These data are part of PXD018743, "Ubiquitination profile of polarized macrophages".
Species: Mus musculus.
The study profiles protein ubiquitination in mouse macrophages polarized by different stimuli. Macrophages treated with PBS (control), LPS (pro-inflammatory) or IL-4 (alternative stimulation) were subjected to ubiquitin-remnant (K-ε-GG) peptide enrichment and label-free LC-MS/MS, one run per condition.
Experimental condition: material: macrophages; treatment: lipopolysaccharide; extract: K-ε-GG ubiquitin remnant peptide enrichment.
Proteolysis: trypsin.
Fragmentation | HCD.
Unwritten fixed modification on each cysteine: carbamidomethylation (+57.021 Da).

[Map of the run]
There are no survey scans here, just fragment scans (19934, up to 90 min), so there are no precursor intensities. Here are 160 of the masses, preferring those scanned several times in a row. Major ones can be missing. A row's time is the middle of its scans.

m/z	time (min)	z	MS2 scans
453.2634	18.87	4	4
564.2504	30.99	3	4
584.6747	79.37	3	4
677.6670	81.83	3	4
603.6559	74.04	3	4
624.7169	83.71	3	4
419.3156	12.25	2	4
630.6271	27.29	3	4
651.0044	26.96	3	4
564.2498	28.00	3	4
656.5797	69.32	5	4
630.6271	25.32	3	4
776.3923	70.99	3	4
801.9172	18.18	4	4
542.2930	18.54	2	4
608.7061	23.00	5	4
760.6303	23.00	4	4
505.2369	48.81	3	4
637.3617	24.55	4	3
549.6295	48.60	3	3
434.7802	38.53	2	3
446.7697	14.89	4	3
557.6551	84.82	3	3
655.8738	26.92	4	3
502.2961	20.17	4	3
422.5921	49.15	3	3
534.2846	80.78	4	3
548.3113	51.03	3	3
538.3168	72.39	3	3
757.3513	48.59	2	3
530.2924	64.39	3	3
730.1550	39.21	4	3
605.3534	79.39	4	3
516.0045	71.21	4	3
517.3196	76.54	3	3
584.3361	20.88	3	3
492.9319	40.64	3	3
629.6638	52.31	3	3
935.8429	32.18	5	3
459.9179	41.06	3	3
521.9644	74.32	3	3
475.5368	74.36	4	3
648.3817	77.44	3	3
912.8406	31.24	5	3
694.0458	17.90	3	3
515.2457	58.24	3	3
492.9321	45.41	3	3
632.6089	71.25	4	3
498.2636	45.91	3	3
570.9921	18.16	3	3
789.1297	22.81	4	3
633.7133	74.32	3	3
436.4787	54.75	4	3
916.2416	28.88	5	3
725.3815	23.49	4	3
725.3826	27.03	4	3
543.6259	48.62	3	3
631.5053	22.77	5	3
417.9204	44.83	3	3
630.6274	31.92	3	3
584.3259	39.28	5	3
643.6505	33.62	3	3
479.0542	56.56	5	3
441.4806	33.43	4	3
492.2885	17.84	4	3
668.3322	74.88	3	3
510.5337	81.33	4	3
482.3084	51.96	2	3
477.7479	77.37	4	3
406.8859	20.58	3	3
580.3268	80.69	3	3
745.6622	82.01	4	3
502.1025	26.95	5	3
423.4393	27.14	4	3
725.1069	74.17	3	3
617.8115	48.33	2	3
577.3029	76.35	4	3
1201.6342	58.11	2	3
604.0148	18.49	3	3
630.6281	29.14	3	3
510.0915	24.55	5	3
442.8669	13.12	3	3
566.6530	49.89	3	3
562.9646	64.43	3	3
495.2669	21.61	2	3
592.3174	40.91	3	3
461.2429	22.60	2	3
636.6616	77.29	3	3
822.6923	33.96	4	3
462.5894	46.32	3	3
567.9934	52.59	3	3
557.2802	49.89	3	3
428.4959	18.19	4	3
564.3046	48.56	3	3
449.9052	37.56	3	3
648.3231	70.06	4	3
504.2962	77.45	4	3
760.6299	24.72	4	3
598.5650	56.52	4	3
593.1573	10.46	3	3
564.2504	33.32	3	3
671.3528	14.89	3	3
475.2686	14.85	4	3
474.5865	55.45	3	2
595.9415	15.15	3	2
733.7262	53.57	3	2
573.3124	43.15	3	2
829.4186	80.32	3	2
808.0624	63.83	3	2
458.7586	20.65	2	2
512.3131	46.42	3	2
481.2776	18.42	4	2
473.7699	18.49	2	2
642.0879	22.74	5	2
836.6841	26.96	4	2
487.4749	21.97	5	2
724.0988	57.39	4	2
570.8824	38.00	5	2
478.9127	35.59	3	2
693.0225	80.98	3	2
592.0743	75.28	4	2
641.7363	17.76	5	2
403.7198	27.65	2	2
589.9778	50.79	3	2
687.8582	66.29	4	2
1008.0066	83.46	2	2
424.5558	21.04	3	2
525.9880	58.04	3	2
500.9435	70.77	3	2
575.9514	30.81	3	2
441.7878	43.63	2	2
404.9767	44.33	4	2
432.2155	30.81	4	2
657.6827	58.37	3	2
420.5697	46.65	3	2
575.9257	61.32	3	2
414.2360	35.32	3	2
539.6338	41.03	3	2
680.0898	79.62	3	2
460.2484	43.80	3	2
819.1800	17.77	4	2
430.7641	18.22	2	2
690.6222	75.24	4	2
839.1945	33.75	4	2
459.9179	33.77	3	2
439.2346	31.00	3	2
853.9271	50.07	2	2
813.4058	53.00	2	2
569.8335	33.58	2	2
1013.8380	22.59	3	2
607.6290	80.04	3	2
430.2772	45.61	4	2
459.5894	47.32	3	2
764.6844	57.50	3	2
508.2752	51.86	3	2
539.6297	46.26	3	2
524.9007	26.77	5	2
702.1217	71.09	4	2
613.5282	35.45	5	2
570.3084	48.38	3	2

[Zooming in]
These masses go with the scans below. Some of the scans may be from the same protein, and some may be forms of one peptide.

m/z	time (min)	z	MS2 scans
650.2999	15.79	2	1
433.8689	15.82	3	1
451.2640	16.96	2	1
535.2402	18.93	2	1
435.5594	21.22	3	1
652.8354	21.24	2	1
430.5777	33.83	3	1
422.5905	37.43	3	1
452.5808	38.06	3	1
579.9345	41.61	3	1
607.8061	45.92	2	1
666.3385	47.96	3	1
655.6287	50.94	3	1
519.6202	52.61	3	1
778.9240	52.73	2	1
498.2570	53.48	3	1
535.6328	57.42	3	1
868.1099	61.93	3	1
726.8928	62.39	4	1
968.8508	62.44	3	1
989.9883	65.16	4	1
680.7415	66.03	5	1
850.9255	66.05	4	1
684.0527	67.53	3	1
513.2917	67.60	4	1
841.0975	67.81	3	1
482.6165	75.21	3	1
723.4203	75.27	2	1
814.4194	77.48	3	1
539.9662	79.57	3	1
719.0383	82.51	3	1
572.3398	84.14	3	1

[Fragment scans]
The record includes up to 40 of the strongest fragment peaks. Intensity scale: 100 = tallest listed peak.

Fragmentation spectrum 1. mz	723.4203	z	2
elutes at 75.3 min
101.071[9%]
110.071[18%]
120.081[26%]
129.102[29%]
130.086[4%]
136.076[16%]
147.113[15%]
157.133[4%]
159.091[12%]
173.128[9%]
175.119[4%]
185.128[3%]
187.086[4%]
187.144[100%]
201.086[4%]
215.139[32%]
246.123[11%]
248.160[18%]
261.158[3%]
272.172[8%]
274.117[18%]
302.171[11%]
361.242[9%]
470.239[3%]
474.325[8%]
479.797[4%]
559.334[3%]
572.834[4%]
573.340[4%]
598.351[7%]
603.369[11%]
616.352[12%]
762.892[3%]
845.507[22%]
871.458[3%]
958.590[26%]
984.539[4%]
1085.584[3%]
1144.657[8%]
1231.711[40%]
Ions assigned: {"147.113": "y1 +K", "248.160": "y2 +T", "361.242": "y3 +I", "474.325": "y4 +L", "603.369": "y5 +E", "845.507": "y6 +K[+114.0429]", "958.590": "y7 +L", "479.797": "y7^2+", "1144.657": "y8 +W", "572.834": "y8^2+", "1231.711": "y9 +S", "616.352": "y9^2+", "215.139": "b2 +TI", "302.171": "b3 +S", "1085.584": "b8", "129.102": "y1-18", "130.086": "y1-17", "470.239": "b4-18", "187.144": "a2", "246.123": "internal SW-28", "274.117": "internal SW", "598.351": "internal LK[+114.0429]EL", "159.091": "immonium W", "573.340": "y8^2+ isotope"}
Candidates, best first:
1) TISWLK[+114.0429]ELITK [high]
Protein: Protein mono-ADP-ribosyltransferase PARP14 (Parp14, Q2EMV9)

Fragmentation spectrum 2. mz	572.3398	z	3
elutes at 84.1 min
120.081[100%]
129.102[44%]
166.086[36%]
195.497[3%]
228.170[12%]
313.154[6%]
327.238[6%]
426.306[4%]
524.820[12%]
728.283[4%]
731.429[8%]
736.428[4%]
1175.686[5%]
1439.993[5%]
Ions assigned: {"166.086": "y1 +F", "313.154": "y2 +F", "228.170": "b2 +VK", "327.238": "b3 +V", "426.306": "b4 +V", "524.820": "b9^2+", "120.081": "immonium F"}
Candidates, best first:
1) VKVVIFQPHILQFF [fairly high]
Protein: Protein mono-ADP-ribosyltransferase PARP14 (Parp14, Q2EMV9)

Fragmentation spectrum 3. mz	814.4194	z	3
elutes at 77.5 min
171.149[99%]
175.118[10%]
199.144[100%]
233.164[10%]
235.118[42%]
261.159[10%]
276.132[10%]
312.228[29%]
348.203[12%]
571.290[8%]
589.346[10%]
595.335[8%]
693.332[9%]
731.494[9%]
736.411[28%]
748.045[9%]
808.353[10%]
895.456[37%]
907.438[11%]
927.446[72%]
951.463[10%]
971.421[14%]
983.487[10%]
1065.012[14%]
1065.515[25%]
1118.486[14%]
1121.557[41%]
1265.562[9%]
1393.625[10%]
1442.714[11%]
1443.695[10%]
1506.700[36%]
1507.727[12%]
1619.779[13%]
Ions assigned: {"175.118": "y1 +R", "693.332": "y5", "808.353": "y6 +D", "971.421": "y7 +Y", "1118.486": "y8 +F", "1265.562": "y9 +F", "1393.625": "y10 +Q", "1506.700": "y11 +L", "1619.779": "y12 +I", "927.446": "y14^2+ +PH", "1065.012": "y16^2+ +FQ", "1121.557": "y17^2+ +I", "748.045": "y17^3+", "199.144": "b2 +VV", "312.228": "b3 +I", "895.456": "y14-64^2+", "171.149": "a2", "233.164": "internal IF-28", "235.118": "internal PH", "261.159": "internal IF", "276.132": "internal FQ", "348.203": "internal PHI", "589.346": "internal PHILQ", "736.411": "internal PHILQF", "1065.515": "y16^2+ isotope"}
Candidates, best first:
1) VVIFQPHILQFFYDNM[+15.9949]KER via the M+1 peak [high]
Protein: Protein mono-ADP-ribosyltransferase PARP14 (Parp14, Q2EMV9)

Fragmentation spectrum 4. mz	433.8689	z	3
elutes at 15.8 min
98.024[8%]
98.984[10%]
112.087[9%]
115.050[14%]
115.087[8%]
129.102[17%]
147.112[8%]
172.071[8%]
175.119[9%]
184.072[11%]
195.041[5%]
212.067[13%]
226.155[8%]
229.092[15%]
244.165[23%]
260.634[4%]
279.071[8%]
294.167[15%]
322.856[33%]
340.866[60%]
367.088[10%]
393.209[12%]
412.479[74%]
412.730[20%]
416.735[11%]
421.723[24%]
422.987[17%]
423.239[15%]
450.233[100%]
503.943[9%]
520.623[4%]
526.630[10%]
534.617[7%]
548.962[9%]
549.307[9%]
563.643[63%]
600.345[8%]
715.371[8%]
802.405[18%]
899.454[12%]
Ions assigned: {"147.112": "y1 +K", "244.165": "y2 +P", "600.345": "y4 +K[+114.0429]N", "715.371": "y5 +D", "802.405": "y6 +S", "899.454": "y7 +P", "450.233": "y7^2+", "229.092": "b2 +NN", "129.102": "y1-18", "226.155": "y2-18", "212.067": "b2-17"}
Candidates, best first:
1) NNGDPSDK[+114.0429]NPK [high]
Protein: Protein mono-ADP-ribosyltransferase PARP14 (Parp14, Q2EMV9)

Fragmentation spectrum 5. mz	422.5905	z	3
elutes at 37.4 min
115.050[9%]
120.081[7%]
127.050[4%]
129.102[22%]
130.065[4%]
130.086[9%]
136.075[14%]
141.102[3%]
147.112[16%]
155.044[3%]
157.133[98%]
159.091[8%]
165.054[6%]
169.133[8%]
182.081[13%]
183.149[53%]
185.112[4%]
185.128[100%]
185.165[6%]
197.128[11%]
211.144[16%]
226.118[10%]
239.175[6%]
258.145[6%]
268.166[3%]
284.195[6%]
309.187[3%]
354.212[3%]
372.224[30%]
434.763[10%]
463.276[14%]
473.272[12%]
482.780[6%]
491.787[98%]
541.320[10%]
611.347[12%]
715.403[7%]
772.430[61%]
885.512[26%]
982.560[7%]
Ions assigned: {"147.112": "y1 +K", "372.224": "y3 +PQ", "473.272": "y4 +T", "715.403": "y5 +K[+114.0429]", "772.430": "y6 +G", "885.512": "y7 +L", "982.560": "y8 +P", "491.787": "y8^2+", "541.320": "y9^2+ +V", "185.128": "b2 +AL", "284.195": "b3 +V", "129.102": "y1-18", "130.086": "y1-17", "258.145": "y2-17", "354.212": "y3-18", "482.780": "y8-18^2+", "157.133": "a2", "169.133": "internal VP-28", "183.149": "internal PL-28", "197.128": "internal VP", "211.144": "internal PL", "226.118": "internal PQ", "268.166": "internal PLG", "611.347": "internal PLGK[+114.0429]T"}
Candidates, best first:
1) ALVPLGK[+114.0429]TPQK [high]
Protein: Protein mono-ADP-ribosyltransferase PARP14 (Parp14, Q2EMV9)

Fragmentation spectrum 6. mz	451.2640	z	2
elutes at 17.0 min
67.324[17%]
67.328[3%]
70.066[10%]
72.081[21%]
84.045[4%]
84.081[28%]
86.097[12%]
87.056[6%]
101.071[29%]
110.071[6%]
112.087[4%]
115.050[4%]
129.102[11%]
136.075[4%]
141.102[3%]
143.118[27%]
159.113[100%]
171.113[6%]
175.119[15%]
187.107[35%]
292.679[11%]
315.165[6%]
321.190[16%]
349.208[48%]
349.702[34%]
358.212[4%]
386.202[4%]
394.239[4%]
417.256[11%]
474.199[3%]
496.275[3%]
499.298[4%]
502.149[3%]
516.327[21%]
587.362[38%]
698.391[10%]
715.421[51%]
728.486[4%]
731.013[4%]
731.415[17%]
Ions assigned: {"175.119": "y1 +R", "417.256": "y2 +K[+114.0429]", "516.327": "y3 +V", "587.362": "y4 +A", "715.421": "y5 +Q", "358.212": "y5^2+", "187.107": "b2 +SV", "315.165": "b3 +Q", "386.202": "b4 +A", "499.298": "y3-17", "698.391": "y5-17", "349.702": "y5-17^2+", "159.113": "a2", "143.118": "internal AV-28", "171.113": "internal AV", "72.081": "immonium V", "84.045": "immonium Q-17", "101.071": "immonium Q", "112.087": "immonium R-17"}
Candidates, best first:
1) SVQAVK[+114.0429]R [high]
Protein: Protein mono-ADP-ribosyltransferase PARP14 (Parp14, Q2EMV9)

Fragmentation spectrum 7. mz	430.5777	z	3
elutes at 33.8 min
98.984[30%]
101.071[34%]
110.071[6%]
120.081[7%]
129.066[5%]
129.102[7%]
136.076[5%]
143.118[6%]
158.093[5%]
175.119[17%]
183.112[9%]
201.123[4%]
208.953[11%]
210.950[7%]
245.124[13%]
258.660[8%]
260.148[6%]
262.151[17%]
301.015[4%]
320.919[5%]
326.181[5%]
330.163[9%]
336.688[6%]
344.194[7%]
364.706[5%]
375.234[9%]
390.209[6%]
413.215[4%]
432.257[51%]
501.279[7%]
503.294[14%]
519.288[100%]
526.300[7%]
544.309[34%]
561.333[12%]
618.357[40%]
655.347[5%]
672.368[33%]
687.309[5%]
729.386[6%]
Ions assigned: {"175.119": "y1 +R", "262.151": "y2 +S", "375.234": "y3 +I", "432.257": "y4 +G", "519.288": "y5 +S", "260.148": "y5^2+", "618.357": "y6 +V", "344.194": "b2 +K[+114.0429]T", "544.309": "b4 +SI", "672.368": "b5 +Q", "336.688": "b5^2+", "158.093": "y1-17", "245.124": "y2-17", "501.279": "y5-18", "729.386": "y7-17", "364.706": "y7-18^2+", "326.181": "b2-18", "413.215": "b3-18", "526.300": "b4-18", "655.347": "b5-17", "183.112": "internal SI-18", "201.123": "internal SI", "101.071": "immonium Q"}
Candidates, best first:
1) K[+114.0429]TSIQVSGISR [high]
Protein: Protein mono-ADP-ribosyltransferase PARP14 (Parp14, Q2EMV9)

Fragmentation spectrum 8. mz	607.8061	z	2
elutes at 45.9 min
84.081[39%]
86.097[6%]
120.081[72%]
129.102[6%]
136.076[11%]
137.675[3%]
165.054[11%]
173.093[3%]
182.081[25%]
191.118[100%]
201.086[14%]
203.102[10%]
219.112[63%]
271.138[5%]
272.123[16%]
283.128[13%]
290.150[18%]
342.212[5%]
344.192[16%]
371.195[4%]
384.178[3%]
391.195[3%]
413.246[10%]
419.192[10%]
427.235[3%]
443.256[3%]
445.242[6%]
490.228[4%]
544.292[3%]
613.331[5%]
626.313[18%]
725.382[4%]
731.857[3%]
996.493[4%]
Ions assigned: {"182.081": "y1 +Y", "283.128": "y2 +T", "384.178": "y3 +T", "626.313": "y4 +K[+114.0429]", "725.382": "y5 +V", "996.493": "y8 +AEA", "219.112": "b2 +AF", "290.150": "b3 +A", "419.192": "b4 +E", "490.228": "b5 +A", "191.118": "a2", "391.195": "a4", "173.093": "internal AE-28", "201.086": "internal AE", "203.102": "internal TT", "272.123": "internal AEA", "342.212": "internal VK[+114.0429]", "344.192": "internal K[+114.0429]T", "445.242": "internal K[+114.0429]TT", "120.081": "immonium F", "136.076": "immonium Y"}
Candidates, best first:
1) AFAEAVK[+114.0429]TTY [high]
Protein: Protein mono-ADP-ribosyltransferase PARP14 (Parp14, Q2EMV9)

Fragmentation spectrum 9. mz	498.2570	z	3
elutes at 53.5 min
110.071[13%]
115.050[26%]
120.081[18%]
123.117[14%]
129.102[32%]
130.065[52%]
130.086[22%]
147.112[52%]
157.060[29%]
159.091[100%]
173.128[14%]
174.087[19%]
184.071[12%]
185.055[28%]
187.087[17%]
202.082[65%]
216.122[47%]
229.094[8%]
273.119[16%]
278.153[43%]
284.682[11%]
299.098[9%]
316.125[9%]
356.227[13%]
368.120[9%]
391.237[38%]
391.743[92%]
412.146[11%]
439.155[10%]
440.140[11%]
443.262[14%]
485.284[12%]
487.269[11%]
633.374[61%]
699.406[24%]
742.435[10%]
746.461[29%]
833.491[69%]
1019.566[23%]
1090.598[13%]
Ions assigned: {"147.112": "y1 +K", "278.153": "y2 +M", "391.237": "y3 +I", "633.374": "y4 +K[+114.0429]", "746.461": "y5 +L", "833.491": "y6 +S", "1019.566": "y7 +W", "1090.598": "y8 +A", "202.082": "b2 +SN", "316.125": "b3 +N", "129.102": "y1-18", "130.086": "y1-17", "184.071": "b2-18", "185.055": "b2-17", "299.098": "b3-17", "174.087": "a2", "229.094": "internal NN", "273.119": "internal NSA", "356.227": "internal LK[+114.0429]", "443.262": "internal SLK[+114.0429]", "487.269": "internal K[+114.0429]IM", "159.091": "immonium W"}
Candidates, best first:
1) SNNSAWSLK[+114.0429]IMK [high]
Protein: Protein mono-ADP-ribosyltransferase PARP14 (Parp14, Q2EMV9)

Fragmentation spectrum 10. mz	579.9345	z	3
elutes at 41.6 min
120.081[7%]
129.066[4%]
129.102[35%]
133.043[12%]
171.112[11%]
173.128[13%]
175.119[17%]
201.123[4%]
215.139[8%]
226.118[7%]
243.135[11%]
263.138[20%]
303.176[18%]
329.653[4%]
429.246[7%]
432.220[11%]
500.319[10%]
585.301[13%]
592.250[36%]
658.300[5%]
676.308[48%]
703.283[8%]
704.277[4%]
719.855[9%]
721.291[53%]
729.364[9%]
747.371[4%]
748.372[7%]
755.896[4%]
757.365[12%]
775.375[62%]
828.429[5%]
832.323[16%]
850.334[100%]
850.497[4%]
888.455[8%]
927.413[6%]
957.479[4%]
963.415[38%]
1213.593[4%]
Ions assigned: {"175.119": "y1 +R", "303.176": "y2 +Q", "432.220": "y3 +E", "592.250": "y4 +C", "721.291": "y5 +E", "850.334": "y6 +E", "963.415": "y7 +L", "429.246": "b3 +K[+114.0429]SV", "676.308": "b5 +SC", "775.375": "b6 +V", "888.455": "b7 +L", "703.283": "y5-18", "832.323": "y6-18", "658.300": "b5-18", "329.653": "b5-18^2+", "757.365": "b6-18", "215.139": "internal LE-28", "243.135": "internal LE", "133.043": "immonium C(cam)"}
Candidates, best first:
1) K[+114.0429]SVSCVLEECEQR [high]
Protein: Protein mono-ADP-ribosyltransferase PARP14 (Parp14, Q2EMV9)

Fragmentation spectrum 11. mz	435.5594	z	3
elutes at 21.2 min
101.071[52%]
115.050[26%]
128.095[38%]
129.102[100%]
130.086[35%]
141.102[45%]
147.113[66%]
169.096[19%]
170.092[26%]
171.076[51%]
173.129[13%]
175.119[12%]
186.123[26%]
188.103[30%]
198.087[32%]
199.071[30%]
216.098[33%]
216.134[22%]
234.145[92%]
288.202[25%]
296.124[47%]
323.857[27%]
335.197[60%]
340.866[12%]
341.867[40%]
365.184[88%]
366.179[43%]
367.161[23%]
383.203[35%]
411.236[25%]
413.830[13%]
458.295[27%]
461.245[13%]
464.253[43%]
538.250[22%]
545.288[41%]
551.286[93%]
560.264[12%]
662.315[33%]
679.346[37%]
Ions assigned: {"147.113": "y1 +K", "234.145": "y2 +S", "365.184": "y3 +M", "464.253": "y4 +V", "551.286": "y5 +S", "679.346": "y6 +Q", "461.245": "y7^2+ +K[+114.0429]", "545.288": "y9^2+ +PA", "216.098": "b2 +QS", "129.102": "y1-18", "130.086": "y1-17", "216.134": "y2-18", "662.315": "y6-17", "198.087": "b2-18", "199.071": "b2-17", "296.124": "b3-17", "366.179": "b4-18", "367.161": "b4-17", "101.071": "a1", "188.103": "a2", "141.102": "internal PA-28", "169.096": "internal PA", "411.236": "internal PAK[+114.0429]"}
Candidates, best first:
1) QSPAK[+114.0429]QSVMSK [high]
Protein: Protein mono-ADP-ribosyltransferase PARP14 (Parp14, Q2EMV9)

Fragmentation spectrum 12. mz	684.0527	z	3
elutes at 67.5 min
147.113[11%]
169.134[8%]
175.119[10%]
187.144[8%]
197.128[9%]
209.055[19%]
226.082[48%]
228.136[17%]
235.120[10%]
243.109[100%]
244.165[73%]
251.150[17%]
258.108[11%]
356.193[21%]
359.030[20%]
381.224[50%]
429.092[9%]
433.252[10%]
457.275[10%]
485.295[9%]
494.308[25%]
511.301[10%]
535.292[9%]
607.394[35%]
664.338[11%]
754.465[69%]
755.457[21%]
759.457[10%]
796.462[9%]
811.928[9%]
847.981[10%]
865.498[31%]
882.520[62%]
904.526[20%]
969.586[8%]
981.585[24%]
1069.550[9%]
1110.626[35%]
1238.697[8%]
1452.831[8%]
Ions assigned: {"147.113": "y1 +K", "244.165": "y2 +P", "381.224": "y3 +H", "494.308": "y4 +L", "607.394": "y5 +L", "754.465": "y6 +F", "882.520": "y7 +Q", "981.585": "y8 +V", "1110.626": "y9 +E", "1238.697": "y10 +Q", "1452.831": "y12 +TL", "847.981": "y13^2+ +K[+114.0429]", "904.526": "y14^2+ +L", "243.109": "b2 +NQ", "356.193": "b3 +L", "865.498": "y7-17", "433.252": "y7-17^2+", "226.082": "b2-17", "228.136": "internal VQ", "235.120": "internal HP", "251.150": "internal LH", "258.108": "internal QE", "457.275": "internal LK[+114.0429]T", "511.301": "internal FLLH"}
Candidates, best first:
1) NQLK[+114.0429]TLQEVQFLLHPK [high]
Protein: Protein mono-ADP-ribosyltransferase PARP14 (Parp14, Q2EMV9)

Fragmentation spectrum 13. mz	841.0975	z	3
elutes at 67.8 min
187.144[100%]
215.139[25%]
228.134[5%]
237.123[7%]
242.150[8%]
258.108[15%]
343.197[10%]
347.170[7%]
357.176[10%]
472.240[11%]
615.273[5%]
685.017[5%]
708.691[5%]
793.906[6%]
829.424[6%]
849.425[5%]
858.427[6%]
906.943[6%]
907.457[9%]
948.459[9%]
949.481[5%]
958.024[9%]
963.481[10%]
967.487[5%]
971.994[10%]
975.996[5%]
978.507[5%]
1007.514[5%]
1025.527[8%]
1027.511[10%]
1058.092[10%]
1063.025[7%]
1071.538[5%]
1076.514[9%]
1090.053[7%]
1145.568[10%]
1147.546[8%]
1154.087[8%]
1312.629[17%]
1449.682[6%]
Ions assigned: {"237.123": "y2 +AF", "1312.629": "y10", "1449.682": "y11 +H", "975.996": "y15^2+", "1025.527": "y16^2+ +V", "1090.053": "y17^2+ +E", "1154.087": "y18^2+ +Q", "215.139": "b2 +TL", "343.197": "b3 +Q", "472.240": "b4 +E", "347.170": "y3-18", "967.487": "y15-17^2+", "1145.568": "y18-17^2+", "187.144": "a2", "228.134": "internal VQ", "242.150": "internal LQ", "258.108": "internal QE", "357.176": "internal QEV"}
Candidates, best first:
1) TLQEVQFLLHPK[+114.0429]DHENIQAF [fairly high]
Protein: Protein mono-ADP-ribosyltransferase PARP14 (Parp14, Q2EMV9)

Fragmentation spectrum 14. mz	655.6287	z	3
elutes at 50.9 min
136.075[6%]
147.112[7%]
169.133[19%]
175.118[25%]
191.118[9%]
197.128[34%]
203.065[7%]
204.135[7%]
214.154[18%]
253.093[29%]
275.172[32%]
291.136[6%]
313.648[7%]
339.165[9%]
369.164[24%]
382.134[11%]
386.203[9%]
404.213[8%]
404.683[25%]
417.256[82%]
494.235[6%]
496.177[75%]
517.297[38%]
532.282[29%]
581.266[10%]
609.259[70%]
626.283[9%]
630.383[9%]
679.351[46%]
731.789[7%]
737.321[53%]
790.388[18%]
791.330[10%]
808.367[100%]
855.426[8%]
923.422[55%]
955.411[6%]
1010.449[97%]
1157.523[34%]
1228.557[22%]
Ions assigned: {"175.118": "y1 +R", "417.256": "y2 +K[+114.0429]", "532.282": "y3 +D", "679.351": "y4 +F", "923.422": "y6 +DE", "1010.449": "y7 +S", "1157.523": "y8 +F", "1228.557": "y9 +A", "253.093": "b2 +DH", "382.134": "b3 +E", "496.177": "b4 +N", "609.259": "b5 +I", "737.321": "b6 +Q", "369.164": "b6^2+", "808.367": "b7 +A", "404.683": "b7^2+", "790.388": "y5-18", "791.330": "b7-17", "581.266": "a5", "203.065": "internal SD", "494.235": "internal HENI"}
Candidates, best first:
1) DHENIQAFSDEFDK[+114.0429]R [high]
Protein: Protein mono-ADP-ribosyltransferase PARP14 (Parp14, Q2EMV9)

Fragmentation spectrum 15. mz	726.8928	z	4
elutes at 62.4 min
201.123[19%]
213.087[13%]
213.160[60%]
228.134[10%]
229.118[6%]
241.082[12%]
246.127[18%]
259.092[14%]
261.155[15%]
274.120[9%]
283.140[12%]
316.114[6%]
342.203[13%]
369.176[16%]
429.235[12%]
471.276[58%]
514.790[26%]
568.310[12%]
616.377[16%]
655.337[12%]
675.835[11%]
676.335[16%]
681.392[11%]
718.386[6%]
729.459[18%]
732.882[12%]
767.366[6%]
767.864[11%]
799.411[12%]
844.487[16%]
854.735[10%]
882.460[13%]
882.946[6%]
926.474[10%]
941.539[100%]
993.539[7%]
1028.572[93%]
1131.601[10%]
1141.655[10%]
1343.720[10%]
Ions assigned: {"261.155": "y2 +NK", "616.377": "y4 +K[+114.0429]L", "729.459": "y5 +L", "844.487": "y6 +D", "941.539": "y7 +P", "471.276": "y7^2+", "1028.572": "y8 +S", "514.790": "y8^2+", "1141.655": "y9 +I", "213.160": "b2 +LV", "342.203": "b3 +E", "675.835": "b13^2+", "201.123": "internal SI", "213.087": "internal PD", "228.134": "internal VQ", "229.118": "internal VE", "241.082": "internal EE-18", "259.092": "internal EE", "316.114": "internal EEG", "568.310": "internal PDLK[+114.0429]", "681.392": "internal PDLK[+114.0429]L", "676.335": "b13^2+ isotope"}
Candidates, best first:
1) LVEEGVQNATTHAIVNSISPDLK[+114.0429]LNK [fairly high]
Protein: Protein mono-ADP-ribosyltransferase PARP14 (Parp14, Q2EMV9)

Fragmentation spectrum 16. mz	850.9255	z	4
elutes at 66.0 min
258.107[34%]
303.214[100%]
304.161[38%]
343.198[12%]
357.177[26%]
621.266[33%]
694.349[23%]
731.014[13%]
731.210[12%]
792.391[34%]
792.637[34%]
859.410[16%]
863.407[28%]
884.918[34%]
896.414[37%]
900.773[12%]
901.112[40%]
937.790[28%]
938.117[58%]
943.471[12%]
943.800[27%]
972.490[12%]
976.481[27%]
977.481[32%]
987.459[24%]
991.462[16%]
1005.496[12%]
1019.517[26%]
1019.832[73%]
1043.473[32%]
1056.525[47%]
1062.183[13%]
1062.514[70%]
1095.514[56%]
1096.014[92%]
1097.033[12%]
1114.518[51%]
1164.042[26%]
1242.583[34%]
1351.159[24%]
Ions assigned: {"303.214": "y2 +KR", "694.349": "y5 +EFD", "896.414": "y7 +SD", "1043.473": "y8 +F", "1114.518": "y9 +A", "1242.583": "y10 +Q", "1095.514": "y17^2+", "1164.042": "y18^2+ +H", "900.773": "y21^3+ +FLL", "943.471": "y22^3+ +Q", "976.481": "y23^3+ +V", "1019.517": "y24^3+ +E", "1062.183": "y25^3+ +Q", "343.198": "b3 +TLQ", "859.410": "y14-18^2+", "357.177": "internal QEV", "901.112": "y21^3+ isotope", "943.800": "y22^3+ isotope", "1062.514": "y25^3+ isotope", "1096.014": "y17^2+ isotope"}
Candidates, best first:
1) TLQEVQFLLHPK[+114.0429]DHENIQAFSDEFDKR via the M+2 peak [high]
Protein: Protein mono-ADP-ribosyltransferase PARP14 (Parp14, Q2EMV9)

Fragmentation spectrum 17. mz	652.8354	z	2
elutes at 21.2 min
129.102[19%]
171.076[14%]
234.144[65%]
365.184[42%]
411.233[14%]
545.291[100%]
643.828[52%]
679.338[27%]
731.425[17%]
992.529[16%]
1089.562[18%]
Same neutral mass as scan 11, in a different charge state and at about the same time. Shared peaks include scan 11's y2, y3, y6 and y9^2+.
Ions assigned: {"234.144": "y2 +SK", "365.184": "y3 +M", "679.338": "y6 +QSV", "992.529": "y8 +AK[+114.0429]", "1089.562": "y9 +P", "545.291": "y9^2+", "129.102": "y1-18", "643.828": "prec-18^2+", "411.233": "internal PAK[+114.0429]"}
Candidates, best first:
1) QSPAK[+114.0429]QSVMSK [high]
Protein: Protein mono-ADP-ribosyltransferase PARP14 (Parp14, Q2EMV9)

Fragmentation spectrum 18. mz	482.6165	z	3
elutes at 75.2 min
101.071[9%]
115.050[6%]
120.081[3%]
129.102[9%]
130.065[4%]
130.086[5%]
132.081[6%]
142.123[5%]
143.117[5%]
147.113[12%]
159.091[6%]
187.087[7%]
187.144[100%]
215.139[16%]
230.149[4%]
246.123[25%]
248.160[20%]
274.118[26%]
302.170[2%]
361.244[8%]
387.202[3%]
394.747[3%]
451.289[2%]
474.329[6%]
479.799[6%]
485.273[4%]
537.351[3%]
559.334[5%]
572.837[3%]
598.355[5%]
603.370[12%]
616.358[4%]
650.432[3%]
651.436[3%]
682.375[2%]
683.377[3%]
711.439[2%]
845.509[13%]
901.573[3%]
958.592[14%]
Same neutral mass as scan 1, at another charge and at about the same time. The peaks in common include scan 1's y3, y4, y5, y6, y7, y7^2+, y8^2+ and y9^2+.
Ions assigned: {"147.113": "y1 +K", "248.160": "y2 +T", "361.244": "y3 +I", "474.329": "y4 +L", "603.370": "y5 +E", "845.509": "y6 +K[+114.0429]", "958.592": "y7 +L", "479.799": "y7^2+", "572.837": "y8^2+ +W", "616.358": "y9^2+ +S", "215.139": "b2 +TI", "302.170": "b3 +S", "129.102": "y1-18", "130.086": "y1-17", "230.149": "y2-18", "187.144": "a2", "246.123": "internal SW-28", "274.118": "internal SW", "387.202": "internal ISW", "485.273": "internal LK[+114.0429]E", "598.355": "internal LK[+114.0429]EL", "159.091": "immonium W"}
Candidates, best first:
1) TISWLK[+114.0429]ELITK [high]
Protein: Protein mono-ADP-ribosyltransferase PARP14 (Parp14, Q2EMV9)

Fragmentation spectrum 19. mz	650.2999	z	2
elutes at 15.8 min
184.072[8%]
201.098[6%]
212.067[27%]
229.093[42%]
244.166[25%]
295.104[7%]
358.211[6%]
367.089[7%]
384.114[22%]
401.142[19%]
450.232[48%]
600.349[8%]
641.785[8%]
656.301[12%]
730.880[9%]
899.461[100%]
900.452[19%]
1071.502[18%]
The same neutral mass as scan 4, at another charge and at about the same time. The peaks in common include scan 4's b2, y2, y4, y7 and y7^2+.
Ions assigned: {"244.166": "y2 +PK", "358.211": "y3 +N", "600.349": "y4 +K[+114.0429]", "899.461": "y7 +PSD", "450.232": "y7^2+", "1071.502": "y9 +GD", "229.093": "b2 +NN", "401.142": "b4 +GD", "212.067": "b2-17", "384.114": "b4-17", "201.098": "a2", "641.785": "prec-17^2+", "656.301": "internal PSDK[+114.0429]N"}
Candidates, best first:
1) NNGDPSDK[+114.0429]NPK [high]
Protein: Protein mono-ADP-ribosyltransferase PARP14 (Parp14, Q2EMV9)

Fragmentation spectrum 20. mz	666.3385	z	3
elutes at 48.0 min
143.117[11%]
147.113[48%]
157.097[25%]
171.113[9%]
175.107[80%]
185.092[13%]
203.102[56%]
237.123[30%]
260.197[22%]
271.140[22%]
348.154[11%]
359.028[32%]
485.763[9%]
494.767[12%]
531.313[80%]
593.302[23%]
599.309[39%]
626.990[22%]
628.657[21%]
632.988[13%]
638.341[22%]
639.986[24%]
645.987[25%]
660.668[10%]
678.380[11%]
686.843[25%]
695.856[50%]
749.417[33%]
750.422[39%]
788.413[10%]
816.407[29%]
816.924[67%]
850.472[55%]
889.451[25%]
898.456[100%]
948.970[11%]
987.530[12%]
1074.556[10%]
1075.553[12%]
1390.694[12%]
Ions assigned: {"147.113": "y1 +K", "260.197": "y2 +L", "531.313": "y5 +PSS", "678.380": "y6 +F", "749.417": "y7 +A", "850.472": "y8 +T", "987.530": "y9 +H", "1074.556": "y10 +S", "203.102": "b2 +TT", "686.843": "y13-17^2+", "889.451": "y15-17^2+", "185.092": "b2-18", "348.154": "b3-18", "175.107": "a2", "660.668": "prec-17^3+", "1075.553": "y10 isotope"}
Candidates, best first:
1) TTYK[+114.0429]DSLSHTAFPSSLK [high]
Protein: Protein mono-ADP-ribosyltransferase PARP14 (Parp14, Q2EMV9)

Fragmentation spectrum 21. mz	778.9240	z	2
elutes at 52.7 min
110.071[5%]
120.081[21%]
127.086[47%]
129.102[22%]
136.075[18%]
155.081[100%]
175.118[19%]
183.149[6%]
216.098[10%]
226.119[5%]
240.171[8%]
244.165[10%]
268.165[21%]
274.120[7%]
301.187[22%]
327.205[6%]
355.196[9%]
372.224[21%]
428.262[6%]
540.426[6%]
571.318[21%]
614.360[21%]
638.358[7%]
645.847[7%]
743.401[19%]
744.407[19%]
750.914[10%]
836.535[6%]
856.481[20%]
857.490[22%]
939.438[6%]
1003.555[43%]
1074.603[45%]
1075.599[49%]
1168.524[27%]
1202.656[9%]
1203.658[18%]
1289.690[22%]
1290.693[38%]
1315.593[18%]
Ions assigned: {"244.165": "y2 +PK", "301.187": "y3 +G", "372.224": "y4 +A", "614.360": "y5 +K[+114.0429]", "743.401": "y6 +E", "856.481": "y7 +L", "1003.555": "y8 +F", "1074.603": "y9 +A", "1202.656": "y10 +Q", "1289.690": "y11 +S", "155.081": "b2 +GP", "268.165": "b3 +L", "355.196": "b4 +S", "129.102": "y1-18", "127.086": "a2", "240.171": "a3", "216.098": "internal SQ", "226.119": "internal AGP", "120.081": "immonium F", "1075.599": "y9 isotope"}
Candidates, best first:
1) GPLSQAFLEK[+114.0429]AGPK [high]
Protein: Protein mono-ADP-ribosyltransferase PARP14 (Parp14, Q2EMV9)

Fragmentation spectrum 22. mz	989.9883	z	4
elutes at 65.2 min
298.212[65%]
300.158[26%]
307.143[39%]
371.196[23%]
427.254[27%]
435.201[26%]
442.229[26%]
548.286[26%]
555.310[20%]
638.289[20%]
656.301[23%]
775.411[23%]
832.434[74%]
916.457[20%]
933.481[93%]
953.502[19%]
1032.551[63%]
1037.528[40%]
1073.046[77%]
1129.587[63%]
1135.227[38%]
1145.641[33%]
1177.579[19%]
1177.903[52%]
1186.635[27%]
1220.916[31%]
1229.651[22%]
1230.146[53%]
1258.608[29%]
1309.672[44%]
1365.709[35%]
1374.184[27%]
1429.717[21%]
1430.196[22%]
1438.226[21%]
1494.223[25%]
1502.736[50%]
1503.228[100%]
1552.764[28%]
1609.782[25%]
Ions assigned: {"307.143": "y2 +CK", "435.201": "y3 +Q", "548.286": "y4 +L", "775.411": "y7 +GGL", "832.434": "y8 +G", "933.481": "y9 +T", "1032.551": "y10 +V", "1145.641": "y11 +I", "1365.709": "y13 +GY", "916.457": "y17^2+", "1037.528": "y18^2+ +K[+114.0429]", "1073.046": "y19^2+ +A", "1129.587": "y20^2+ +L", "1229.651": "y22^2+ +SL", "1309.672": "y23^2+ +C", "1374.184": "y24^2+ +E", "1502.736": "y26^2+ +EQ", "1177.579": "y32^3+", "298.212": "b3 +AIL", "427.254": "b4 +E", "555.310": "b6 +GA", "953.502": "b10", "1494.223": "y26-17^2+", "300.158": "internal LEG", "1177.903": "y32^3+ isotope", "1230.146": "y22^2+ isotope", "1503.228": "y26^2+ isotope"}
Candidates, best first:
1) AILEGAGQNVEQECSLLAK[+114.0429]QSNHGYIVTGGGLLQCK [fairly high]
Protein: Protein mono-ADP-ribosyltransferase PARP14 (Parp14, Q2EMV9)

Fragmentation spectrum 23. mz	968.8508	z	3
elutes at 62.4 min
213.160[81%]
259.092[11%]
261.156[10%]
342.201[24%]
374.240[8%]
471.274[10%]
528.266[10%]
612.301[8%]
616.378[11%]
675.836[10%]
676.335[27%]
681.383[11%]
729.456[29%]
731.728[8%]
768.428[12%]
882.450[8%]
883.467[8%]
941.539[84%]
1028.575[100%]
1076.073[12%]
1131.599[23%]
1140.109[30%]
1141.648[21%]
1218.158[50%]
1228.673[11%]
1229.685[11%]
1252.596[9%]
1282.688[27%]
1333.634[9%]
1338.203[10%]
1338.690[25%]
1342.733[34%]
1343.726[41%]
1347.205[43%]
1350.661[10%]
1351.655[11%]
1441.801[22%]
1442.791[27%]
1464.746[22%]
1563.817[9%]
The same neutral mass as scan 15, in a different charge state and at about the same time. The peaks in common include that scan's b13^2+, y2, y4, y5, y7, y7^2+, y8 and y9.
Ions assigned: {"261.156": "y2 +NK", "374.240": "y3 +L", "616.378": "y4 +K[+114.0429]", "729.456": "y5 +L", "941.539": "y7 +PD", "471.274": "y7^2+", "1028.575": "y8 +S", "1141.648": "y9 +I", "1342.733": "y11 +NS", "1441.801": "y12 +V", "213.160": "b2 +LV", "342.201": "b3 +E", "528.266": "b5 +EG", "1350.661": "b13", "675.836": "b13^2+", "882.450": "b17^2+", "1333.634": "b13-17", "259.092": "internal EE", "1343.726": "y11 isotope", "1351.655": "b13 isotope"}
Candidates, best first:
1) LVEEGVQNATTHAIVNSISPDLK[+114.0429]LNK [high]
Protein: Protein mono-ADP-ribosyltransferase PARP14 (Parp14, Q2EMV9)

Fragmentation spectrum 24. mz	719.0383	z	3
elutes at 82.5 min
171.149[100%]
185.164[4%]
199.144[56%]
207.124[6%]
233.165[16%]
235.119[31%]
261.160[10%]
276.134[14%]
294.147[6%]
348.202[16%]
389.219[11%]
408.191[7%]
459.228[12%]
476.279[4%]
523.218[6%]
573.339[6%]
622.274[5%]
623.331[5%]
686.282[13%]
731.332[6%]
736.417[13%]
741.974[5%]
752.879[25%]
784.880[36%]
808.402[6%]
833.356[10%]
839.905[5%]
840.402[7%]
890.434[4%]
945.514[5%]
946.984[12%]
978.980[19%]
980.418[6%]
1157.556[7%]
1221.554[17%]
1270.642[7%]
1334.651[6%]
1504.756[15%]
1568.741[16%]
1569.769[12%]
Ions assigned: {"294.147": "y2 +M[+15.9949]K", "408.191": "y3 +N", "523.218": "y4 +D", "686.282": "y5 +Y", "833.356": "y6 +F", "980.418": "y7 +F", "1221.554": "y9 +LQ", "1334.651": "y10 +I", "1568.741": "y12 +PH", "784.880": "y12^2+", "978.980": "y15^2+ +IFQ", "199.144": "b2 +VV", "1157.556": "y9-64", "1270.642": "y10-64", "1504.756": "y12-64", "752.879": "y12-64^2+", "839.905": "y13-18^2+", "840.402": "y13-17^2+", "946.984": "y15-64^2+", "171.149": "a2", "207.124": "internal PH-28", "233.165": "internal IF-28", "235.119": "internal PH", "261.160": "internal IF", "276.134": "internal FQ", "348.202": "internal PHI", "389.219": "internal IFQ", "736.417": "internal PHILQF"}
Candidates, best first:
1) VVIFQPHILQFFYDNM[+15.9949]K [high]
Protein: Protein mono-ADP-ribosyltransferase PARP14 (Parp14, Q2EMV9)

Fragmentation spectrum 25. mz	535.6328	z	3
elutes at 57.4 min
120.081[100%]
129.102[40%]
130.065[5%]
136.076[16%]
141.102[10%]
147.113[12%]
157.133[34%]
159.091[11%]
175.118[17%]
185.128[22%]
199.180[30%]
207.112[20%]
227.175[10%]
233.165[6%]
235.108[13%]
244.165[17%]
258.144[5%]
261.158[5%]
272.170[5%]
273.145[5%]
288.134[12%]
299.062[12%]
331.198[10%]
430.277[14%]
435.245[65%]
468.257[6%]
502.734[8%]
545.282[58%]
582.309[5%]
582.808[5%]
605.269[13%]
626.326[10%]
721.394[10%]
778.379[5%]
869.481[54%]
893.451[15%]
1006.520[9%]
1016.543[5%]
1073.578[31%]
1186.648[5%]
Ions assigned: {"147.113": "y1 +K", "244.165": "y2 +P", "331.198": "y3 +S", "869.481": "y7", "435.245": "y7^2+", "1016.543": "y8 +F", "1073.578": "y9 +G", "1186.648": "y10 +L", "185.128": "b2 +IA", "129.102": "y1-18", "157.133": "a2", "207.112": "internal SF-28", "233.165": "internal FL-28", "235.108": "internal SF", "261.158": "internal FL", "468.257": "internal PK[+114.0429]Q", "626.326": "internal PK[+114.0429]QAS", "120.081": "immonium F"}
Candidates, best first:
1) IASFLGFPK[+114.0429]QASPK [high]
Protein: Protein mono-ADP-ribosyltransferase PARP14 (Parp14, Q2EMV9)

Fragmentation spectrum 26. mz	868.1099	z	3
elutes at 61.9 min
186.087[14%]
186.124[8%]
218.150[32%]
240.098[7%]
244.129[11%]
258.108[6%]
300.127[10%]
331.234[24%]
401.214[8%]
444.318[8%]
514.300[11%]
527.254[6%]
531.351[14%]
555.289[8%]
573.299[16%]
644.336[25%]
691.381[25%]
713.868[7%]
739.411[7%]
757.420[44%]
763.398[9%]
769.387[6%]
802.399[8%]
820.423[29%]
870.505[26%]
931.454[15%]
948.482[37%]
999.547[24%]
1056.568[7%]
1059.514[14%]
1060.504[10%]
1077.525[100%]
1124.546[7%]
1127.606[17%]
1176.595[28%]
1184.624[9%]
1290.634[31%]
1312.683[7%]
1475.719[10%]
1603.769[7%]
Ions assigned: {"218.150": "y2 +AK", "331.234": "y3 +L", "444.318": "y4 +L", "531.351": "y5 +S", "691.381": "y6 +C", "820.423": "y7 +E", "948.482": "y8 +Q", "1077.525": "y9 +E", "1176.595": "y10 +V", "1290.634": "y11 +N", "1475.719": "y13 +GQ", "1603.769": "y15 +GA", "244.129": "b3 +SGV", "573.299": "b5 +SK[+114.0429]", "644.336": "b6 +A", "757.420": "b7 +I", "870.505": "b8 +L", "999.547": "b9 +E", "1056.568": "b10 +G", "1127.606": "b11 +A", "1184.624": "b12 +G", "1312.683": "b13 +Q", "713.868": "b14^2+ +N", "763.398": "b15^2+ +V", "931.454": "y8-17", "1059.514": "y9-18", "1060.504": "y9-17", "555.289": "b5-18", "739.411": "b7-18", "186.087": "internal GQ", "240.098": "internal EQ-18", "258.108": "internal EQ", "401.214": "internal SK[+114.0429]A", "514.300": "internal SK[+114.0429]AI"}
Candidates, best first:
1) SGVSK[+114.0429]AILEGAGQNVEQECSLLAK [high]
Protein: Protein mono-ADP-ribosyltransferase PARP14 (Parp14, Q2EMV9)

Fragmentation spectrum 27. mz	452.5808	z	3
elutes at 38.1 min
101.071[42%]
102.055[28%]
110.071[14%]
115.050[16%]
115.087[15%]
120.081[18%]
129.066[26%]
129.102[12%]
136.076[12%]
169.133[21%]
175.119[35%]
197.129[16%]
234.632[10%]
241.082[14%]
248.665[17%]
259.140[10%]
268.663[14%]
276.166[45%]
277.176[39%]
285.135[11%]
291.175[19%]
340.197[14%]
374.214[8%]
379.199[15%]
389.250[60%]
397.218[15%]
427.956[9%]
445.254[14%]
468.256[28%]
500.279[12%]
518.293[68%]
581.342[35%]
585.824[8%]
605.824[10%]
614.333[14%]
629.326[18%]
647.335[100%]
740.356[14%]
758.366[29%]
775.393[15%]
Ions assigned: {"175.119": "y1 +R", "276.166": "y2 +T", "389.250": "y3 +L", "518.293": "y4 +E", "647.335": "y5 +E", "775.393": "y6 +Q", "614.333": "y9^2+ +PK[+114.0429]L", "129.066": "b2 +AG", "468.256": "b4 +PK[+114.0429]", "234.632": "b4^2+", "581.342": "b5 +L", "291.175": "b5^2+", "259.140": "y2-17", "500.279": "y4-18", "629.326": "y5-18", "758.366": "y6-17", "379.199": "y6-18^2+", "605.824": "y9-17^2+", "101.071": "a2", "340.197": "internal PK[+114.0429]", "397.218": "internal GPK[+114.0429]", "102.055": "immonium E"}
Candidates, best first:
1) AGPK[+114.0429]LQEELTR [high]
Protein: Protein mono-ADP-ribosyltransferase PARP14 (Parp14, Q2EMV9)

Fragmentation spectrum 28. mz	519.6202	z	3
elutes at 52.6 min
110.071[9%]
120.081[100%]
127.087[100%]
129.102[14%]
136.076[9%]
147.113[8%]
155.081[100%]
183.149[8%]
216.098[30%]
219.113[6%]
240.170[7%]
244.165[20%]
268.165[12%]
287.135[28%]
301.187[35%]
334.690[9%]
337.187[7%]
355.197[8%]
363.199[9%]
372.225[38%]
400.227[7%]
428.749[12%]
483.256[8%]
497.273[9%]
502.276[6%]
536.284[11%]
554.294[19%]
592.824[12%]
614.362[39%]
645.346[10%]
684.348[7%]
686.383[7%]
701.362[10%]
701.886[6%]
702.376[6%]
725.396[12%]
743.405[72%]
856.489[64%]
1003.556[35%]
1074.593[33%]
The same neutral mass as scan 21, in a different charge state and at about the same time. Recurring here: that scan's y2, y3, y4, y5, y6, y7, y8 and y9.
Ions assigned: {"147.113": "y1 +K", "244.165": "y2 +P", "301.187": "y3 +G", "372.225": "y4 +A", "614.362": "y5 +K[+114.0429]", "743.405": "y6 +E", "856.489": "y7 +L", "428.749": "y7^2+", "1003.556": "y8 +F", "1074.593": "y9 +A", "645.346": "y11^2+ +SQ", "701.886": "y12^2+ +L", "155.081": "b2 +GP", "268.165": "b3 +L", "355.197": "b4 +S", "483.256": "b5 +Q", "554.294": "b6 +A", "701.362": "b7 +F", "129.102": "y1-18", "725.396": "y6-18", "363.199": "y6-18^2+", "592.824": "y10-18^2+", "337.187": "b4-18", "536.284": "b6-18", "127.087": "a2", "240.170": "a3", "216.098": "internal SQ", "219.113": "internal AF", "287.135": "internal SQA", "497.273": "internal PLSQA", "120.081": "immonium F"}
Candidates, best first:
1) GPLSQAFLEK[+114.0429]AGPK [high]
Protein: Protein mono-ADP-ribosyltransferase PARP14 (Parp14, Q2EMV9)

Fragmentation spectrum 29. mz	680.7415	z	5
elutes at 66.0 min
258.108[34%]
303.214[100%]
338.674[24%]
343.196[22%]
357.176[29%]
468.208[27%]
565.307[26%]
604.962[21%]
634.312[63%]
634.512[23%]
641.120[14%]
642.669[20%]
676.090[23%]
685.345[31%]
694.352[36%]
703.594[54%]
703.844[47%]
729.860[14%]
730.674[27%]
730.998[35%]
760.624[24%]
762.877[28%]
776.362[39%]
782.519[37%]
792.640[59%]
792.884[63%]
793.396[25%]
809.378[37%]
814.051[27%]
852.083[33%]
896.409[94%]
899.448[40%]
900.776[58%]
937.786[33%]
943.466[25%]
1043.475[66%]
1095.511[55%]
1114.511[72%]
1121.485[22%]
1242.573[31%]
Ions assigned: {"303.214": "y2 +KR", "565.307": "y4 +FD", "694.352": "y5 +E", "809.378": "y6 +D", "896.409": "y7 +S", "1043.475": "y8 +F", "1114.511": "y9 +A", "1242.573": "y10 +Q", "1095.511": "y17^2+", "730.674": "y17^3+", "776.362": "y18^3+ +H", "814.051": "y19^3+ +L", "900.776": "y21^3+ +FL", "943.466": "y22^3+ +Q", "343.196": "b3 +TLQ", "338.674": "y5-18^2+", "258.108": "internal QE", "357.176": "internal QEV"}
Candidates, best first:
1) TLQEVQFLLHPK[+114.0429]DHENIQAFSDEFDKR via the M+1 peak [high]
Protein: Protein mono-ADP-ribosyltransferase PARP14 (Parp14, Q2EMV9)

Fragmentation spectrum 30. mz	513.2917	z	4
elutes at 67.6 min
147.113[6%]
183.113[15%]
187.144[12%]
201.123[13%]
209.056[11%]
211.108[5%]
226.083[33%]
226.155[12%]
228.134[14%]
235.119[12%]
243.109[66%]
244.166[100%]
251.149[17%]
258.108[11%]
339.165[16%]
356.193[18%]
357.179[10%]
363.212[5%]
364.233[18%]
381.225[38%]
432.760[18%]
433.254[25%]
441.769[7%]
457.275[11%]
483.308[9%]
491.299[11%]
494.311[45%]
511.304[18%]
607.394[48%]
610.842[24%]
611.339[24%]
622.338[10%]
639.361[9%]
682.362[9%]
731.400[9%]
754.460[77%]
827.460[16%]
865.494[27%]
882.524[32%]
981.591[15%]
Same neutral mass as scan 12, at another charge and at about the same time. Shared peaks include scan 12's y1, y2, y3, y4, y5, y6, y7 and y8.
Ions assigned: {"147.113": "y1 +K", "244.166": "y2 +P", "381.225": "y3 +H", "494.311": "y4 +L", "607.394": "y5 +L", "754.460": "y6 +F", "882.524": "y7 +Q", "441.769": "y7^2+", "981.591": "y8 +V", "491.299": "y8^2+", "243.109": "b2 +NQ", "356.193": "b3 +L", "226.155": "y2-18", "363.212": "y3-18", "865.494": "y7-17", "433.254": "y7-17^2+", "610.842": "y10-18^2+", "611.339": "y10-17^2+", "226.083": "b2-17", "339.165": "b3-17", "228.134": "internal VQ", "235.119": "internal HP", "251.149": "internal LH", "258.108": "internal QE", "357.179": "internal QEV", "364.233": "internal LLH", "457.275": "internal LK[+114.0429]T", "511.304": "internal FLLH"}
Candidates, best first:
1) NQLK[+114.0429]TLQEVQFLLHPK [high]
Protein: Protein mono-ADP-ribosyltransferase PARP14 (Parp14, Q2EMV9)

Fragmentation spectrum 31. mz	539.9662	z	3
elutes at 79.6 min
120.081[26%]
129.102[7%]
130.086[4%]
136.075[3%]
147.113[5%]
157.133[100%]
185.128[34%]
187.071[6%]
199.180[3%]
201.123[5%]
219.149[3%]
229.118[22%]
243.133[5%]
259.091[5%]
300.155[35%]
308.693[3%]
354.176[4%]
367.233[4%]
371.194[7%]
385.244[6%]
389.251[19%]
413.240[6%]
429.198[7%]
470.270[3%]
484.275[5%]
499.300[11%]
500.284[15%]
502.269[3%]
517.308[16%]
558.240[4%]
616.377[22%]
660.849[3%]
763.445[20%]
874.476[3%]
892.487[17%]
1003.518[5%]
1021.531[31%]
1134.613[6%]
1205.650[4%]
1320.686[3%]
Ions assigned: {"147.113": "y1 +K", "389.251": "y2 +K[+114.0429]", "517.308": "y3 +Q", "616.377": "y4 +V", "308.693": "y4^2+", "763.445": "y5 +F", "892.487": "y6 +E", "1021.531": "y7 +E", "1134.613": "y8 +I", "1205.650": "y9 +A", "1320.686": "y10 +D", "660.849": "y10^2+", "185.128": "b2 +AI", "413.240": "b4 +ID", "484.275": "b5 +A", "129.102": "y1-18", "130.086": "y1-17", "499.300": "y3-18", "500.284": "y3-17", "874.476": "y6-18", "1003.518": "y7-18", "502.269": "y7-18^2+", "157.133": "a2", "385.244": "a4", "187.071": "internal DA", "201.123": "internal ID-28", "229.118": "internal ID", "243.133": "internal IE", "259.091": "internal EE", "300.155": "internal IDA", "429.198": "internal DAIE", "470.270": "internal VQK[+114.0429]", "120.081": "immonium F"}
Candidates, best first:
1) AIIDAIEEFVQK[+114.0429]K [high]
Protein: Protein mono-ADP-ribosyltransferase PARP14 (Parp14, Q2EMV9)

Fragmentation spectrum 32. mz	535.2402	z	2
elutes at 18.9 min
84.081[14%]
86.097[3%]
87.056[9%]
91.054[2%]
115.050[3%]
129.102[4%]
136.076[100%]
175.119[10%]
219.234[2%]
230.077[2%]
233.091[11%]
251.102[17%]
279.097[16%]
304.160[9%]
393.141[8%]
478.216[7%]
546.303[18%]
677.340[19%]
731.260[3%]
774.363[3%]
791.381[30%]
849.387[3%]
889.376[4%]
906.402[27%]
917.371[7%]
Ions assigned: {"175.119": "y1 +R", "304.160": "y2 +E", "546.303": "y3 +K[+114.0429]", "677.340": "y4 +M", "791.381": "y5 +N", "906.402": "y6 +D", "279.097": "b2 +YD", "393.141": "b3 +N", "774.363": "y5-17", "889.376": "y6-17", "251.102": "a2", "230.077": "internal DN", "87.056": "immonium N", "136.076": "immonium Y"}
Candidates, best first:
1) YDNMK[+114.0429]ER [high]
Protein: Protein mono-ADP-ribosyltransferase PARP14 (Parp14, Q2EMV9)

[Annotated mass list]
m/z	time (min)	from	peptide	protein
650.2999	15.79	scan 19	NNGDPSDK[+114.0429]NPK	Parp14
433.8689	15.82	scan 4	NNGDPSDK[+114.0429]NPK	Parp14
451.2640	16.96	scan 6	SVQAVK[+114.0429]R	Parp14
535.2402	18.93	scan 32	YDNMK[+114.0429]ER	Parp14
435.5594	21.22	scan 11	QSPAK[+114.0429]QSVMSK	Parp14
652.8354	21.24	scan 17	QSPAK[+114.0429]QSVMSK	Parp14
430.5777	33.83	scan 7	K[+114.0429]TSIQVSGISR	Parp14
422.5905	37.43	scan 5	ALVPLGK[+114.0429]TPQK	Parp14
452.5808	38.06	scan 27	AGPK[+114.0429]LQEELTR	Parp14
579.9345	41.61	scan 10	K[+114.0429]SVSCVLEECEQR	Parp14
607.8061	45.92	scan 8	AFAEAVK[+114.0429]TTY	Parp14
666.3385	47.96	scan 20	TTYK[+114.0429]DSLSHTAFPSSLK	Parp14
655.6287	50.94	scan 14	DHENIQAFSDEFDK[+114.0429]R	Parp14
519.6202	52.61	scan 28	GPLSQAFLEK[+114.0429]AGPK	Parp14
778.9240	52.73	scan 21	GPLSQAFLEK[+114.0429]AGPK	Parp14
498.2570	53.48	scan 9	SNNSAWSLK[+114.0429]IMK	Parp14
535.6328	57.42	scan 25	IASFLGFPK[+114.0429]QASPK	Parp14
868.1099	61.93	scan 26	SGVSK[+114.0429]AILEGAGQNVEQECSLLAK	Parp14
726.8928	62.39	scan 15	LVEEGVQNATTHAIVNSISPDLK[+114.0429]LNK	Parp14
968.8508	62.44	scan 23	LVEEGVQNATTHAIVNSISPDLK[+114.0429]LNK	Parp14
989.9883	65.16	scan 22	AILEGAGQNVEQECSLLAK[+114.0429]QSNHGYIVTGGGLLQCK	Parp14
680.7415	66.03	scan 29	TLQEVQFLLHPK[+114.0429]DHENIQAFSDEFDKR via the M+1 peak	Parp14
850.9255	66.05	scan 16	TLQEVQFLLHPK[+114.0429]DHENIQAFSDEFDKR via the M+2 peak	Parp14
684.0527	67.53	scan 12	NQLK[+114.0429]TLQEVQFLLHPK	Parp14
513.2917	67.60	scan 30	NQLK[+114.0429]TLQEVQFLLHPK	Parp14
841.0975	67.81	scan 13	TLQEVQFLLHPK[+114.0429]DHENIQAF	Parp14
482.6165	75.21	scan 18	TISWLK[+114.0429]ELITK	Parp14
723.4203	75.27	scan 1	TISWLK[+114.0429]ELITK	Parp14
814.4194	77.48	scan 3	VVIFQPHILQFFYDNM[+15.9949]KER via the M+1 peak	Parp14
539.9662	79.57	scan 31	AIIDAIEEFVQK[+114.0429]K	Parp14
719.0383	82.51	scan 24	VVIFQPHILQFFYDNM[+15.9949]K	Parp14
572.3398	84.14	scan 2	VKVVIFQPHILQFF	Parp14

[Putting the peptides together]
- Scans 1, 2, 3, 4, 5, 6, 7, 8, 9, 10, 11, 12, 13, 14, 15, 16, 17, 18, 19, 20, 21, 22, 23, 24, 25, 26, 27, 28, 29, 30, 31 and 32: 25 peptides of Protein mono-ADP-ribosyltransferase PARP14 (Parp14, Q2EMV9). These scans cover residues 980-1014, 1029-1075, 1110-1121, 1171-1212, 1267-1307, 1320-1332, 1357-1397, 1406-1430, 1458-1468 and 1508-1518 of its 1817 residues.